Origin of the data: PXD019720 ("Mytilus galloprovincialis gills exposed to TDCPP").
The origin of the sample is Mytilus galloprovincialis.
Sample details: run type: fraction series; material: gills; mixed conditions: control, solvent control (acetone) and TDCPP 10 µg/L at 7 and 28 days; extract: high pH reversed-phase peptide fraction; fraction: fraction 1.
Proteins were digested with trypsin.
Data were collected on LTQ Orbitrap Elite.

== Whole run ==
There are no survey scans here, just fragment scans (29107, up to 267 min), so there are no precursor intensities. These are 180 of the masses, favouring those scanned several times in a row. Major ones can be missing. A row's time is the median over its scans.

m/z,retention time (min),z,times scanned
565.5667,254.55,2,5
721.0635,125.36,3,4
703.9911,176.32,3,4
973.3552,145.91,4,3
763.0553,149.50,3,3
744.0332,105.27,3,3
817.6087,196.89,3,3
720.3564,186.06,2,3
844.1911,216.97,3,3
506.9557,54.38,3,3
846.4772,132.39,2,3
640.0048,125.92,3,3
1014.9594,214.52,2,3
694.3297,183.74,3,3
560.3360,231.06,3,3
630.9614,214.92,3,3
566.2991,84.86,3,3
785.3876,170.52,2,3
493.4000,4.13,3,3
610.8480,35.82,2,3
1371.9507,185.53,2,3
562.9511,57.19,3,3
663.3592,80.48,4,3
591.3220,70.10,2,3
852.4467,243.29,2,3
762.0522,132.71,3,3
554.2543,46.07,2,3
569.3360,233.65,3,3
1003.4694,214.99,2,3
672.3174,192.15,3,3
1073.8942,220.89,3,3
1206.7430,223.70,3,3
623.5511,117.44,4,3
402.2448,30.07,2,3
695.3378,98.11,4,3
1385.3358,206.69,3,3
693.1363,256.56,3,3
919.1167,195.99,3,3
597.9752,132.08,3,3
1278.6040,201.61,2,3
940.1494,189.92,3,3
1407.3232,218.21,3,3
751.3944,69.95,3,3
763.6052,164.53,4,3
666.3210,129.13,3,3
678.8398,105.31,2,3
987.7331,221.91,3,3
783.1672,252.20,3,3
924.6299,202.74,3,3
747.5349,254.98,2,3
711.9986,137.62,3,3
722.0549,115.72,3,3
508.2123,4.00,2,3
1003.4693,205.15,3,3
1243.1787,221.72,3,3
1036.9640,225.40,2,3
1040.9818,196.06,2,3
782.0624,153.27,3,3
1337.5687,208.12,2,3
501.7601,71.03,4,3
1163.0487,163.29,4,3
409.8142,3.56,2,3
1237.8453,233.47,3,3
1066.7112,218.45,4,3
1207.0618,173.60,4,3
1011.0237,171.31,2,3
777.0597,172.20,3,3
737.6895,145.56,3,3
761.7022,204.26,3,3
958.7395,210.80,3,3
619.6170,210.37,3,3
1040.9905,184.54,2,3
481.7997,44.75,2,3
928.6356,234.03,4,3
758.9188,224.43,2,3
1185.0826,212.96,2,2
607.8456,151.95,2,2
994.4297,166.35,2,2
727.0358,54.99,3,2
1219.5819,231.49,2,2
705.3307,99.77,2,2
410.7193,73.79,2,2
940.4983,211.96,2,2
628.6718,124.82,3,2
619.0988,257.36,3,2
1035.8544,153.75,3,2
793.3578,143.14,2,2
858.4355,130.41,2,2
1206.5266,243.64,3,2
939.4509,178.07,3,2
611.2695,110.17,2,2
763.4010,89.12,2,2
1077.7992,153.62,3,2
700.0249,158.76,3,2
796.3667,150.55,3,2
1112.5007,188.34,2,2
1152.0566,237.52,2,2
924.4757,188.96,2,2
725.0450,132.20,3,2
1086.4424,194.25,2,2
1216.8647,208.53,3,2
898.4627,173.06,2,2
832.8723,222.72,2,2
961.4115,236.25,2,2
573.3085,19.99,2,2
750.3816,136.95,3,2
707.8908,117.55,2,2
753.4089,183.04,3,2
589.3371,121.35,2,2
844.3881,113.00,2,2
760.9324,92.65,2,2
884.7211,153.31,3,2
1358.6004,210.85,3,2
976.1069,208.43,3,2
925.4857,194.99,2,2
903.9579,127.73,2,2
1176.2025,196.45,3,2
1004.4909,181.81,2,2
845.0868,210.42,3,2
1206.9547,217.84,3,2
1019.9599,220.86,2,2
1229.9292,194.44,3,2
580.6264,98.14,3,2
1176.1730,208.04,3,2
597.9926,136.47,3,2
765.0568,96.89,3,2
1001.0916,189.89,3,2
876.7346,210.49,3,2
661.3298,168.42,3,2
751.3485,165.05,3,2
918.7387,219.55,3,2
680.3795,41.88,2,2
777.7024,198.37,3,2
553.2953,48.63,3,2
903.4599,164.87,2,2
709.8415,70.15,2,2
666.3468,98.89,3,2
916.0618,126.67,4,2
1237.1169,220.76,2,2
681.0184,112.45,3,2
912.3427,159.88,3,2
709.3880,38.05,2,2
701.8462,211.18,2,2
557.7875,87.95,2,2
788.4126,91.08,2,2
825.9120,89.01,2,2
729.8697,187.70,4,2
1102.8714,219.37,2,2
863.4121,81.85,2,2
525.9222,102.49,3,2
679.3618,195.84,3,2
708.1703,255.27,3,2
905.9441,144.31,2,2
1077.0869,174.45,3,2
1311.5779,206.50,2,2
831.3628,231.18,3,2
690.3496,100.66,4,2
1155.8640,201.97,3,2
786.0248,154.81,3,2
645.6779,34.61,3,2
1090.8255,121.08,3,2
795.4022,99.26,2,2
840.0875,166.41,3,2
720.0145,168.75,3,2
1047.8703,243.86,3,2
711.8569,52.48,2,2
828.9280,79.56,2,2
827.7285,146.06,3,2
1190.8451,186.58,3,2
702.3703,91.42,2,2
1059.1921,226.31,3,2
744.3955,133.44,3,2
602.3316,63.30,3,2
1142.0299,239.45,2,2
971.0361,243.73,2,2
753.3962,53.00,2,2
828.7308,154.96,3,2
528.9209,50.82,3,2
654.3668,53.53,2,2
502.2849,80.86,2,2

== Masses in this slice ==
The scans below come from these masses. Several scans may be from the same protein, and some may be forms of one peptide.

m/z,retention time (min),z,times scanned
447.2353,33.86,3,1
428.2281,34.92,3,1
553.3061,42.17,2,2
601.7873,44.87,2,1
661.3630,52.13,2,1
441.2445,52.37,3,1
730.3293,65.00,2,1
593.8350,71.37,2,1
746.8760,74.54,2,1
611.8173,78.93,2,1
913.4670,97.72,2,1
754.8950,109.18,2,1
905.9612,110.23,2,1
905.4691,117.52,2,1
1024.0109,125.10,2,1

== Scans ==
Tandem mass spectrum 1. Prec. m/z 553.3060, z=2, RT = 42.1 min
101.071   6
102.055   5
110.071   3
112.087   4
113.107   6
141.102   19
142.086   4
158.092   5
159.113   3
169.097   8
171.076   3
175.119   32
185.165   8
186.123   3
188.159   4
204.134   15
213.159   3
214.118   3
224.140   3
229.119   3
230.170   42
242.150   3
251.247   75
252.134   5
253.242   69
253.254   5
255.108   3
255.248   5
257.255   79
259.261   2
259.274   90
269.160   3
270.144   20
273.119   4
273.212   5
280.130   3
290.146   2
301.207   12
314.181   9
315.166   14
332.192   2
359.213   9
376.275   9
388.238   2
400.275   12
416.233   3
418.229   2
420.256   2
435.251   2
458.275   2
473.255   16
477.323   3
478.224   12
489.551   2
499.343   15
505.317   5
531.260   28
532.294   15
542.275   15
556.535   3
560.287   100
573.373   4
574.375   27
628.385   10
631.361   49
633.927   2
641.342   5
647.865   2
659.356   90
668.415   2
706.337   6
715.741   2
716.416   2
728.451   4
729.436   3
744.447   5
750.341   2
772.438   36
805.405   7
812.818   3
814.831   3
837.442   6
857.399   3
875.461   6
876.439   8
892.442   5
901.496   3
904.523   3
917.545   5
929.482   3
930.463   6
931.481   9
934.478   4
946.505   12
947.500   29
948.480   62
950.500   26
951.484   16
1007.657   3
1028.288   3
Annotation: 175.119 (y1); 290.146 (y2); 478.224 (y4); 706.337 (y6); 805.405 (y7); 301.207 (b1); 400.275 (b2); 499.343 (b3); 628.385 (b4); 729.436 (b5); 158.092 (y1-NH3); 273.119 (y2-NH3); 273.212 (a1); 102.055 (imm(E)); 112.087 (imm(R-NH3)); 230.170 (tag ion)
ID: [TMT6plex]-AVVETSDR (good, 90%)
Protein: KY-like immunoglobulin-like domain-containing protein (MGAL_10B050710, A0A8B6GEX3)

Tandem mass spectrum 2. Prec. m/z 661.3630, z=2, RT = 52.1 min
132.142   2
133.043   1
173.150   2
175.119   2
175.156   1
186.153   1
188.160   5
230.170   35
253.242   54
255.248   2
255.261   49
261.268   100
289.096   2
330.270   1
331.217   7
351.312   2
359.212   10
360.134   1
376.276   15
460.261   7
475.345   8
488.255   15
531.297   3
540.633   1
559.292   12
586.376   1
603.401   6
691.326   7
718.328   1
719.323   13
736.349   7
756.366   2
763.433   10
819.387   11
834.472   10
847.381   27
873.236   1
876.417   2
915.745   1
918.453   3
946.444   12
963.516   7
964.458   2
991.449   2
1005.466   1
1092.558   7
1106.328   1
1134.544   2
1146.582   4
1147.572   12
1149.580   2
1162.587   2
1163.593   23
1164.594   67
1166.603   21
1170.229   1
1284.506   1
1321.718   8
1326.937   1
Annotation: 376.276 (y1); 475.345 (y2); 603.401 (y3); 763.433 (y4); 834.472 (y5); 963.516 (y6); 359.212 (b1); 488.255 (b2); 559.292 (b3); 719.323 (b4); 847.381 (b5); 946.444 (b6); 586.376 (y3-NH3); 331.217 (a1); 460.261 (a2); 531.297 (a3); 691.326 (a4); 819.387 (a5); 918.453 (a6); 1321.718 (precursor); 360.134 (internal AC[Carbamidomethyl]Q); 133.043 (imm(C(cam))); 230.170 (tag ion)
ID: [TMT6plex]-EEAC[Carbamidomethyl]QVK[TMT6plex] (firm, 99%)
Protein: Uncharacterized protein (MGAL_10B077028, A0A8B6EEE8)

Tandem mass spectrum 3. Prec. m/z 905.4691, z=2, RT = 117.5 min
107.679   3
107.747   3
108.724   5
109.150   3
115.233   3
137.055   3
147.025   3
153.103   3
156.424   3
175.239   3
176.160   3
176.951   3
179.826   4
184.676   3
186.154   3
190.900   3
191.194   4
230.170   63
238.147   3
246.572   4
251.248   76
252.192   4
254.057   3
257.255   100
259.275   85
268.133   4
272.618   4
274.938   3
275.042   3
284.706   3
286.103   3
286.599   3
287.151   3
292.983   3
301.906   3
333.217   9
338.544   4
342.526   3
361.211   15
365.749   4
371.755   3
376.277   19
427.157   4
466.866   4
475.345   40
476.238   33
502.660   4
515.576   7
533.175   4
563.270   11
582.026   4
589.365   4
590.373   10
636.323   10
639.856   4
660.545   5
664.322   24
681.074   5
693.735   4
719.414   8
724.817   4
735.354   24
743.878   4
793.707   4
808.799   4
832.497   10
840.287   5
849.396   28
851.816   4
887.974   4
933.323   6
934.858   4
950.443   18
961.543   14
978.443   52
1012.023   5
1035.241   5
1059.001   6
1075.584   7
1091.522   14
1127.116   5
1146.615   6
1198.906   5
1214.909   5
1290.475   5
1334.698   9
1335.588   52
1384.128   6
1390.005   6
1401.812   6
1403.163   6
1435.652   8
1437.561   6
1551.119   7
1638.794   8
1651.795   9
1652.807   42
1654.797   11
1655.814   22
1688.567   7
Annotation: 376.277 (y1); 475.345 (y2); 590.373 (y3); 719.414 (y4); 832.497 (y5); 961.543 (y6); 1075.584 (y7); 1146.615 (y8); 1334.698 (y10); 361.211 (b1); 476.238 (b2); 563.270 (b3); 664.322 (b4); 735.354 (b5); 849.396 (b6); 978.443 (b7); 1091.522 (b8); 1335.588 (b10); 333.217 (a1); 636.323 (a4); 950.443 (a7); 230.170 (tag ion)
ID: [TMT6plex]-MDSTANEIEDVK[TMT6plex] (firm, 99%)
Protein: Protein disulfide-isomerase (MGAL_10B011470, A0A8B6EJ02)

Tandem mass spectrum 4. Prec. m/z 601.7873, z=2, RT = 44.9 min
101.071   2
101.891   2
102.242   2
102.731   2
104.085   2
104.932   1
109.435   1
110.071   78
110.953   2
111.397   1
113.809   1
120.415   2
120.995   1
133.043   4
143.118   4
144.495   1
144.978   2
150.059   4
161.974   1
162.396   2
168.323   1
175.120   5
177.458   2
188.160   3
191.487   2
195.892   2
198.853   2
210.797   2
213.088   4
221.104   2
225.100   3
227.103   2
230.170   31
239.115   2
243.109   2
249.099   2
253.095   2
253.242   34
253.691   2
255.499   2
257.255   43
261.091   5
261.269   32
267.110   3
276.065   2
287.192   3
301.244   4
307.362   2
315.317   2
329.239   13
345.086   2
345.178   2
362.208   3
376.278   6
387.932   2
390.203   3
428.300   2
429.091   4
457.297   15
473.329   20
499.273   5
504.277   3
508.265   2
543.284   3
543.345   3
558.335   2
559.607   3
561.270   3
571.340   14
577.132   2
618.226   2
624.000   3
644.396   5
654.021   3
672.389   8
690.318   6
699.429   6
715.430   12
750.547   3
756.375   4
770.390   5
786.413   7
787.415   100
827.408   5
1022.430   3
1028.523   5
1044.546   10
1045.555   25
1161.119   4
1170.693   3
Annotation: 150.059 (y1); 329.239 (b1); 457.297 (b2); 571.340 (b3); 672.389 (b4); 787.415 (b5); 261.091 (y2-H2O); 770.390 (b5-NH3); 301.244 (a1); 543.345 (a3); 644.396 (a4); 101.071 (imm(Q)); 110.071 (imm(H)); 230.170 (tag ion)
ID: [TMT6plex]-VQNTDHEM (good, 90%)
Protein: Rab GDP dissociation inhibitor (MGAL_10B006587, A0A8B6BG90)

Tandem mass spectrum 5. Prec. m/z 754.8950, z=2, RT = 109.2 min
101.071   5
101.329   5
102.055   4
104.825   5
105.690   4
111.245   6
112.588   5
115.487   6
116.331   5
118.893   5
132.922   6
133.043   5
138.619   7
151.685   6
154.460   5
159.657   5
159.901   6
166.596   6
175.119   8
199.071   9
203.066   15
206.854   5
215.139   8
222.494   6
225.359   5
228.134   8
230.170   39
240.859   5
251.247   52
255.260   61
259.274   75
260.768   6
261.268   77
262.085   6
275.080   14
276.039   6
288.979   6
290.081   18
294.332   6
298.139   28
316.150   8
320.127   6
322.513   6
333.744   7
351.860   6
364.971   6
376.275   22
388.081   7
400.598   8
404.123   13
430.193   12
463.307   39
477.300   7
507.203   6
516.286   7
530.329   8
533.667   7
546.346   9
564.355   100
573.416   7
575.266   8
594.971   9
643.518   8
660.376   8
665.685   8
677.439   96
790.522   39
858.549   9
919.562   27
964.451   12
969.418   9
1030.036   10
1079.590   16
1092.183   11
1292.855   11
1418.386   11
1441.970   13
Annotation: 376.275 (y1); 463.307 (y2); 564.355 (y3); 677.439 (y4); 790.522 (y5); 919.562 (y6); 1079.590 (y7); 203.066 (b2); 316.150 (b3); 430.193 (b4); 546.346 (y3-H2O); 298.139 (b3-H2O); 404.123 (internal NC[Carbamidomethyl]E); 102.055 (imm(E)); 133.043 (imm(C(cam))); 230.170 (tag ion)
ID: DSLNC[Carbamidomethyl]EIITSK[TMT6plex] (firm, 99%)
Protein: Adenylyl cyclase-associated protein (MGAL_10B040903, A0A8B6D2D4)

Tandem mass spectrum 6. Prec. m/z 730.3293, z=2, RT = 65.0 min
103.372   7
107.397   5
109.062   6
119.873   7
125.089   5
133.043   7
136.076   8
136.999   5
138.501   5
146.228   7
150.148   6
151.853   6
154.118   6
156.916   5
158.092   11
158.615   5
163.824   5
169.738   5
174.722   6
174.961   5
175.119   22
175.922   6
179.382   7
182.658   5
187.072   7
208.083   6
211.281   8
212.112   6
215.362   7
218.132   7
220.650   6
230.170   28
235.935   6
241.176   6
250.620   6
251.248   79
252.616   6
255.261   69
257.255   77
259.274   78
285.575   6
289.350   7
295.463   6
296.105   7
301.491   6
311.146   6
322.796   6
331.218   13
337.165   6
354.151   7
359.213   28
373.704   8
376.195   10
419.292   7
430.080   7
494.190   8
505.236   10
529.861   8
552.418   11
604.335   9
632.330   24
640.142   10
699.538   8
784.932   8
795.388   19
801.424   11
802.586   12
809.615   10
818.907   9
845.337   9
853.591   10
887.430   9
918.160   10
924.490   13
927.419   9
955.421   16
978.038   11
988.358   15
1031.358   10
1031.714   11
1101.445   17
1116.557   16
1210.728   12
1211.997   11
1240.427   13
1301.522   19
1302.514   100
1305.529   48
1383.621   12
Annotation: 175.119 (y1); 376.195 (y3); 505.236 (y4); 988.358 (y7); 1101.445 (y8); 359.213 (b1); 632.330 (b3); 795.388 (b4); 955.421 (b5); 158.092 (y1-NH3); 331.218 (a1); 604.335 (a3); 133.043 (imm(C(cam))); 136.076 (imm(Y)); 230.170 (tag ion)
ID: [TMT6plex]-EIC[Carbamidomethyl]YC[Carbamidomethyl]ESNR (firm, 99%)
Protein: UPAR/Ly6 domain-containing protein qvr (MGAL_10B077228, A0A8B6GA58)

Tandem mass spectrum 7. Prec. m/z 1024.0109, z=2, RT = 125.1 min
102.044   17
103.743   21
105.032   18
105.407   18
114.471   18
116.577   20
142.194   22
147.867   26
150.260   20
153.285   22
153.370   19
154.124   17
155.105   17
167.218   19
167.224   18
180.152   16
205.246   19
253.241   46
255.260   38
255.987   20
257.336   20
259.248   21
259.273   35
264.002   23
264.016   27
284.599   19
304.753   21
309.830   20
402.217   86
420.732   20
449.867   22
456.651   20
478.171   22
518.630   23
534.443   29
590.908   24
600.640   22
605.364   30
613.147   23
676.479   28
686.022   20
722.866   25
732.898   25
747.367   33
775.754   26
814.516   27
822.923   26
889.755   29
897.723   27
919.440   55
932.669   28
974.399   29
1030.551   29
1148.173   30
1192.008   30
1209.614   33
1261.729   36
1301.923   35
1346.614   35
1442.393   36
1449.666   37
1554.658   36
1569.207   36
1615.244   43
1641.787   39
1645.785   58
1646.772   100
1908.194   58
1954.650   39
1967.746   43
Annotation: 919.440 (y8); 1449.666 (y14); 1645.785 (y16); 402.217 (b2)
ID: [TMT6plex]-GDPVGGSLTDTANEIESR (tentative, 60%); or anything else (tentative, 40%)
Protein: Dehydrogenase/reductase SDR family member 1 (MGAL_10B080581, A0A8B6BVJ9), if the peptide is right

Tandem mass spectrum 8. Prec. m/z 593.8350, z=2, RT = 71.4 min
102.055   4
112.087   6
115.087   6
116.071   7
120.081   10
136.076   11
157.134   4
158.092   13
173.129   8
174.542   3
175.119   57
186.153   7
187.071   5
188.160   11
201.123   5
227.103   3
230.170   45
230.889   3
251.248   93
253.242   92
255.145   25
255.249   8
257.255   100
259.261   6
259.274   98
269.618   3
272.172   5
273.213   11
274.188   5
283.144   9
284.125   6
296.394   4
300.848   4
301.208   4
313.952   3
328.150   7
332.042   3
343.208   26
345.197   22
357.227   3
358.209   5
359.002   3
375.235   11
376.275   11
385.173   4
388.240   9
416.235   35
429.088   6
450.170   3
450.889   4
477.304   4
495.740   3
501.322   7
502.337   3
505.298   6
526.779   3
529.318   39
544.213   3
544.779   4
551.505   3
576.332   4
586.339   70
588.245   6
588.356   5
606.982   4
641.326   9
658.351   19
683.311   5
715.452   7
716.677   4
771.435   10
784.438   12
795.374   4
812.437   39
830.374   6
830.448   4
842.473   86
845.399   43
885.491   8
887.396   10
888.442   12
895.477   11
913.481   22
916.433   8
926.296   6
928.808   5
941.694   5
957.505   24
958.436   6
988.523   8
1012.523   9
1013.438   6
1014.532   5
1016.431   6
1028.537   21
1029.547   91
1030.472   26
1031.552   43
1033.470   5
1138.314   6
Annotation: 175.119 (y1); 274.188 (y2); 375.235 (y3); 658.351 (y6); 771.435 (y7); 842.473 (y8); 345.197 (b1); 416.235 (b2); 529.318 (b3); 586.339 (b4); 812.437 (b6); 913.481 (b7); 158.092 (y1-NH3); 357.227 (y3-H2O); 358.209 (y3-NH3); 641.326 (y6-NH3); 895.477 (b7-H2O); 388.240 (a2); 501.322 (a3); 784.438 (a6); 885.491 (a7); 284.125 (internal GPE); 328.150 (internal PET); 385.173 (internal GPET); 102.055 (imm(E)); 112.087 (imm(R-NH3)); 230.170 (tag ion)
ID: [TMT6plex]-DAIGPETVR (firm, 99%)
Protein: Deleted in lung and esophageal cancer protein 1 (MGAL_10B017190, A0A8B6CZ47)

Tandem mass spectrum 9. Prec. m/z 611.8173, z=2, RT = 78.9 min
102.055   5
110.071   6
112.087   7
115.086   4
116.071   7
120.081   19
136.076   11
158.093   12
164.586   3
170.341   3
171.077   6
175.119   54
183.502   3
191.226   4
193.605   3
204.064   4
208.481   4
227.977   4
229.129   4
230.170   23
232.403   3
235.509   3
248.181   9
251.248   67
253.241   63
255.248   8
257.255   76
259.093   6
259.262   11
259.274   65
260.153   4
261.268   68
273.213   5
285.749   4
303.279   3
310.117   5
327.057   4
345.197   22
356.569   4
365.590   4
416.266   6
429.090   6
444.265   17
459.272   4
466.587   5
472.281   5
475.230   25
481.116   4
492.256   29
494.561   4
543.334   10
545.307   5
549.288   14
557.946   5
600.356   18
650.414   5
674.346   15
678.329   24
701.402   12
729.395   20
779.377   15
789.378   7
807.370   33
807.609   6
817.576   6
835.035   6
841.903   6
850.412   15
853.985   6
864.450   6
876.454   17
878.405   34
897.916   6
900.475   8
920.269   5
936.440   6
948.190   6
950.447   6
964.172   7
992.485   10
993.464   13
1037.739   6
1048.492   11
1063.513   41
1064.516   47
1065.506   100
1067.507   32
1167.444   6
Annotation: 175.119 (y1); 416.266 (y4); 545.307 (y5); 674.346 (y6); 789.378 (y7); 936.440 (y8); 549.288 (b3); 678.329 (b4); 807.370 (b5); 878.405 (b6); 158.093 (y1-NH3); 229.129 (y2-NH3); 779.377 (a5); 850.412 (a6); 102.055 (imm(E)); 112.087 (imm(R-NH3)); 120.081 (imm(F)); 230.170 (tag ion)
ID: [TMT6plex]-GFDEEAVAR (firm, 99%)
Protein: Uncharacterized protein (MGAL_10B082291, A0A8B6CDA2)

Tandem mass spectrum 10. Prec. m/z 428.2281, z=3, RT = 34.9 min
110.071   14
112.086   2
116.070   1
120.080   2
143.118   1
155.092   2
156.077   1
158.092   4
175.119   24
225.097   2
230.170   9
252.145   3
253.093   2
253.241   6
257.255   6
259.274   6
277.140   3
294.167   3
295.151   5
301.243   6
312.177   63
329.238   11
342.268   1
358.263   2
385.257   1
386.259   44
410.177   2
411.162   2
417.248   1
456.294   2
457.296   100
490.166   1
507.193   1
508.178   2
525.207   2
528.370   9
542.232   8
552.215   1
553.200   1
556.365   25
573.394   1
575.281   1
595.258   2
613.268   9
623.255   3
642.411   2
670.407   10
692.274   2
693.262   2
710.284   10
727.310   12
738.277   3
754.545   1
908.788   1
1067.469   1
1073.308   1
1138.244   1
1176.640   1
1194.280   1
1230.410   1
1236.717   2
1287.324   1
Annotation: 175.119 (y1); 312.177 (y2); 542.232 (y4); 613.268 (y5); 727.310 (y6); 329.238 (b1); 386.259 (b2); 457.296 (b3); 556.365 (b4); 670.407 (b5); 158.092 (y1-NH3); 294.167 (y2-H2O); 295.151 (y2-NH3); 410.177 (y3-NH3); 525.207 (y4-NH3); 595.258 (y5-H2O); 710.284 (y6-NH3); 301.243 (a1); 358.263 (a2); 528.370 (a4); 642.411 (a5); 225.097 (internal DH-CO); 253.093 (internal DH); 110.071 (imm(H)); 112.086 (imm(R-NH3)); 230.170 (tag ion)
ID: [TMT6plex]-VGAVNADDHR (firm, 99%)
Protein: protein disulfide-isomerase (MGAL_10B043772, A0A8B6FXU3)

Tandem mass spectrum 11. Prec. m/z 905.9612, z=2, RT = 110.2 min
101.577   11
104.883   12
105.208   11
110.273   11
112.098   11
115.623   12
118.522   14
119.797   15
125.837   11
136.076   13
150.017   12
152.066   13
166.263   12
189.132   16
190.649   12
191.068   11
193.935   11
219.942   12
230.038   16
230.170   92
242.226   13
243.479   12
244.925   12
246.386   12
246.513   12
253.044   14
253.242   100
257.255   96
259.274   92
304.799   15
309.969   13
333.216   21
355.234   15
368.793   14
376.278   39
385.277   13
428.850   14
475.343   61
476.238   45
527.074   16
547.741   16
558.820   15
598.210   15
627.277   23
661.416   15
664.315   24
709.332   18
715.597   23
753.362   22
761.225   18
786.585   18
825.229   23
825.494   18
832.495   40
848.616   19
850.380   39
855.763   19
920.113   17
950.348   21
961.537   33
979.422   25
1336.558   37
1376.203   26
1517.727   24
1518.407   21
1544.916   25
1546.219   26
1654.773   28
Compared with scan 3, this peptide measures about 0.98 Da heavier. Shared peaks include that scan's b2, b4, y1, y2, y5 and y6. Shifted by that mass: that scan's b6 to 850.380, b7 to 979.422.
Annotation: 376.278 (y1); 475.343 (y2); 832.495 (y5); 961.537 (y6); 476.238 (b2); 664.315 (b4); 850.380 (b6); 979.422 (b7); 333.216 (a1); 230.170 (tag ion)
ID: [TMT6plex]-MDSTAN[Deamidated]EIEDVK[TMT6plex] (firm, 99%)
Protein: Protein disulfide-isomerase (MGAL_10B011470, A0A8B6EJ02)

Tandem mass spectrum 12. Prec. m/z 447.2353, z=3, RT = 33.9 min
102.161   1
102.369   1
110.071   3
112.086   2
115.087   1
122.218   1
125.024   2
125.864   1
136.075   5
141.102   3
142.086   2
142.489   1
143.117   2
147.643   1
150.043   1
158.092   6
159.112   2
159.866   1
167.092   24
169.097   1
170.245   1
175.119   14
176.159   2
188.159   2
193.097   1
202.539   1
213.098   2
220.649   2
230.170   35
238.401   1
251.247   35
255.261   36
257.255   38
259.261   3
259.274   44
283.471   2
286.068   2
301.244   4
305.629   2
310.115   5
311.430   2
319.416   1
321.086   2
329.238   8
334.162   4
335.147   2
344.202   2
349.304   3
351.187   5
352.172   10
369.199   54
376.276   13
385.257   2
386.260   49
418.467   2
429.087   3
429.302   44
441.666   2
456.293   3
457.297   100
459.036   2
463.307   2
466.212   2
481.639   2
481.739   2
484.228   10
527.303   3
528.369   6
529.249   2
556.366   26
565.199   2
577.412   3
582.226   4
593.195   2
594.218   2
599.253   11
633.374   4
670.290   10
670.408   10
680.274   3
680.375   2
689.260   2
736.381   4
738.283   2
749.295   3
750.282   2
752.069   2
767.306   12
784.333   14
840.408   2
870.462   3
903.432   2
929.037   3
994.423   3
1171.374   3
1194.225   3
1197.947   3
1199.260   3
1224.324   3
Relative to scan 10, this peptide measures about 57.02 Da heavier. Recurring here: scan 10's b1, b2, b3, b4, b5 and y1. Moved by the same mass: scan 10's y2 to 369.199, y4 to 599.253, y5 to 670.290, y6 to 784.333.
Annotation: 175.119 (y1); 369.199 (y2); 484.228 (y3); 599.253 (y4); 670.290 (y5); 784.333 (y6); 329.238 (b1); 386.260 (b2); 457.297 (b3); 556.366 (b4); 670.408 (b5); 158.092 (y1-NH3); 351.187 (y2-H2O); 352.172 (y2-NH3); 466.212 (y3-H2O); 582.226 (y4-NH3); 767.306 (y6-NH3); 301.244 (a1); 429.302 (a3); 528.369 (a4); 310.115 (internal DH[Carbamidomethyl]); 110.071 (imm(H)); 112.086 (imm(R-NH3)); 230.170 (tag ion)
ID: [TMT6plex]-VGAVNADDH[Carbamidomethyl]R (fair, 75%); or anything else (speculative, 25%)
Protein: protein disulfide-isomerase (MGAL_10B043772, A0A8B6FXU3), if the peptide is right

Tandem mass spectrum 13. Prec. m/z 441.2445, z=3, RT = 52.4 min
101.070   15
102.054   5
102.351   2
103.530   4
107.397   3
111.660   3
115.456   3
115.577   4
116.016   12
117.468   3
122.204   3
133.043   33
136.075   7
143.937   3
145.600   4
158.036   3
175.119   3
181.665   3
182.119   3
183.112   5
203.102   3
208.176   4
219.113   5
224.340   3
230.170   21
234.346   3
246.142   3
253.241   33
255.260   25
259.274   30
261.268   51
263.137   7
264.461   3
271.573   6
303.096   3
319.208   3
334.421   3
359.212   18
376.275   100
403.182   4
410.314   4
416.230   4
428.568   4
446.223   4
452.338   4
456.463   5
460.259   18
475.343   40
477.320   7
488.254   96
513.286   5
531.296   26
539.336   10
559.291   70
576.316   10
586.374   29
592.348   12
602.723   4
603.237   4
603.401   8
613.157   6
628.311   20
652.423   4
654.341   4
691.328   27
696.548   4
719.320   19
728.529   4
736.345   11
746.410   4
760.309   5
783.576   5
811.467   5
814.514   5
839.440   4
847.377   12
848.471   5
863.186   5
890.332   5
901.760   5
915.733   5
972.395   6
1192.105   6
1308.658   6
Same neutral mass as scan 2, in a different charge state and at about the same time. Shared peaks include that scan's b1, b2, b3, b4, b5, y1, y2 and y3.
Annotation: 376.275 (y1); 475.343 (y2); 603.401 (y3); 359.212 (b1); 488.254 (b2); 559.291 (b3); 719.320 (b4); 847.377 (b5); 586.374 (y3-NH3); 746.410 (y4-NH3); 460.259 (a2); 531.296 (a3); 691.328 (a4); 101.070 (imm(Q)); 102.054 (imm(E)); 133.043 (imm(C(cam))); 230.170 (tag ion)
ID: [TMT6plex]-EEAC[Carbamidomethyl]QVK[TMT6plex] (good, 95%)
Protein: Uncharacterized protein (MGAL_10B077028, A0A8B6EEE8)

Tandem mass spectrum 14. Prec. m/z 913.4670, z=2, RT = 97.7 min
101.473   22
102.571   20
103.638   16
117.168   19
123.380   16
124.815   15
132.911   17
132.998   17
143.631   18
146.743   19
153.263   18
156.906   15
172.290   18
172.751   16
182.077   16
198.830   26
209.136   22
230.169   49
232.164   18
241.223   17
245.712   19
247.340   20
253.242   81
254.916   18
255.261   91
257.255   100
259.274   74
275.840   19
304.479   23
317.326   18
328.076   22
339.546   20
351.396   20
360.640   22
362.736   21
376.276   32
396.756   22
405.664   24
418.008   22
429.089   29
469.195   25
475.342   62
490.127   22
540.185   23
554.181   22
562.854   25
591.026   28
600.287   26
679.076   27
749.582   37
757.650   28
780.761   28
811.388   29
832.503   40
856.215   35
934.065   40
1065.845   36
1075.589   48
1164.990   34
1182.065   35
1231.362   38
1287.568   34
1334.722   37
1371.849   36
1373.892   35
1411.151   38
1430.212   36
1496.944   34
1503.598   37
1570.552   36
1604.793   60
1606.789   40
Against scan 3, this peptide measures about 16.00 Da heavier. Shared peaks include scan 3's y1, y2, y5, y7 and y10.
Annotation: 376.276 (y1); 475.342 (y2); 832.503 (y5); 1075.589 (y7); 1334.722 (y10); 230.169 (tag ion)
ID: [TMT6plex]-M[Oxidation]DSTANEIEDVK[TMT6plex] (good, 90%)
Protein: Protein disulfide-isomerase (MGAL_10B011470, A0A8B6EJ02)

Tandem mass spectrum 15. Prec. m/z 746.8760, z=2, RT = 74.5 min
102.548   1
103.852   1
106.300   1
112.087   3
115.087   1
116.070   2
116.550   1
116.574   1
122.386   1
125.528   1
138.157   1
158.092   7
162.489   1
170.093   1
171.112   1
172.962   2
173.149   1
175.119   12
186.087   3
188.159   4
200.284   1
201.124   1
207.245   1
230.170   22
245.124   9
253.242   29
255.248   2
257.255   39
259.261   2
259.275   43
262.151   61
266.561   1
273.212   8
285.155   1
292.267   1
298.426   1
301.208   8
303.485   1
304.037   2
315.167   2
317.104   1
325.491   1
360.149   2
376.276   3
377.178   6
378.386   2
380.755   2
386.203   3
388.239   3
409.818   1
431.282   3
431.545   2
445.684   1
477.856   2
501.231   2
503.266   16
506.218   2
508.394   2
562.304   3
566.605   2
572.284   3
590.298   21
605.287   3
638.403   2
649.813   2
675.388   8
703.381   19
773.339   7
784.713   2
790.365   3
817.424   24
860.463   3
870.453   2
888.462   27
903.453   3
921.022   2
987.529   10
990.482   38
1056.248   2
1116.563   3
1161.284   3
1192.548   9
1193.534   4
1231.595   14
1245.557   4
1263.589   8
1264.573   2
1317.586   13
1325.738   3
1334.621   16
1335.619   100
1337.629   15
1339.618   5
Annotation: 175.119 (y1); 262.151 (y2); 377.178 (y3); 506.218 (y4); 605.287 (y5); 790.365 (y7); 903.453 (y8); 990.482 (y9); 1192.548 (y11); 301.208 (b1); 388.239 (b2); 503.266 (b3); 590.298 (b4); 703.381 (b5); 817.424 (b6); 888.462 (b7); 987.529 (b8); 1116.563 (b9); 1231.595 (b10); 158.092 (y1-NH3); 245.124 (y2-NH3); 360.149 (y3-NH3); 773.339 (y7-NH3); 572.284 (b4-H2O); 870.453 (b7-H2O); 273.212 (a1); 562.304 (a4); 675.388 (a5); 860.463 (a7); 171.112 (internal AV); 186.087 (internal NA); 201.124 (internal SI); 285.155 (internal NAV); 315.167 (internal SIN); 386.203 (internal SINA); 112.087 (imm(R-NH3)); 230.170 (tag ion)
ID: [TMT6plex]-ASDSINAVEDSR (firm, 99%)
Protein: Formin-binding protein 1 (MGAL_10B045185, A0A8B6GB63)

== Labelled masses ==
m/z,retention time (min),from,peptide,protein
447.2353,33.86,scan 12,[TMT6plex]-VGAVNADDH[Carbamidomethyl]R (uncertain),"protein disulfide-isomerase (A0A8B6FXU3), if the peptide is right"
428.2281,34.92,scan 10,[TMT6plex]-VGAVNADDHR,protein disulfide-isomerase (A0A8B6FXU3)
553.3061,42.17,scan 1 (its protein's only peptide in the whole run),[TMT6plex]-AVVETSDR,KY-like immunoglobulin-like domain-containing protein (A0A8B6GEX3) (rests on one peptide)
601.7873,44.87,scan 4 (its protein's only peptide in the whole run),[TMT6plex]-VQNTDHEM,Rab GDP dissociation inhibitor (A0A8B6BG90) (rests on one peptide)
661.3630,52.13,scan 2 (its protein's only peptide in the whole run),[TMT6plex]-EEAC[Carbamidomethyl]QVK[TMT6plex],Uncharacterized protein (A0A8B6EEE8) (rests on one peptide)
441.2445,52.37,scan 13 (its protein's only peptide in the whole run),[TMT6plex]-EEAC[Carbamidomethyl]QVK[TMT6plex],Uncharacterized protein (A0A8B6EEE8) (rests on one peptide)
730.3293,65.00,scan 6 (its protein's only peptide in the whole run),[TMT6plex]-EIC[Carbamidomethyl]YC[Carbamidomethyl]ESNR,UPAR/Ly6 domain-containing protein qvr (A0A8B6GA58) (rests on one peptide)
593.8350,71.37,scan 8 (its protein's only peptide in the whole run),[TMT6plex]-DAIGPETVR,Deleted in lung and esophageal cancer protein 1 (A0A8B6CZ47) (rests on one peptide)
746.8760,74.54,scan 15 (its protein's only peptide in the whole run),[TMT6plex]-ASDSINAVEDSR,Formin-binding protein 1 (A0A8B6GB63) (rests on one peptide)
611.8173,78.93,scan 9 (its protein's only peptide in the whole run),[TMT6plex]-GFDEEAVAR,Uncharacterized protein (A0A8B6CDA2) (rests on one peptide)
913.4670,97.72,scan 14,[TMT6plex]-M[Oxidation]DSTANEIEDVK[TMT6plex],Protein disulfide-isomerase (A0A8B6EJ02)
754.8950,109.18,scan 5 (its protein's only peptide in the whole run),DSLNC[Carbamidomethyl]EIITSK[TMT6plex],Adenylyl cyclase-associated protein (A0A8B6D2D4) (rests on one peptide)
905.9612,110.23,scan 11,[TMT6plex]-MDSTAN[Deamidated]EIEDVK[TMT6plex],Protein disulfide-isomerase (A0A8B6EJ02)
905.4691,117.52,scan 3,[TMT6plex]-MDSTANEIEDVK[TMT6plex],Protein disulfide-isomerase (A0A8B6EJ02)
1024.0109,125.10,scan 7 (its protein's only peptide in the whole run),[TMT6plex]-GDPVGGSLTDTANEIESR (uncertain),"Dehydrogenase/reductase SDR family member 1 (A0A8B6BVJ9), if the peptide is right (rests on one peptide)"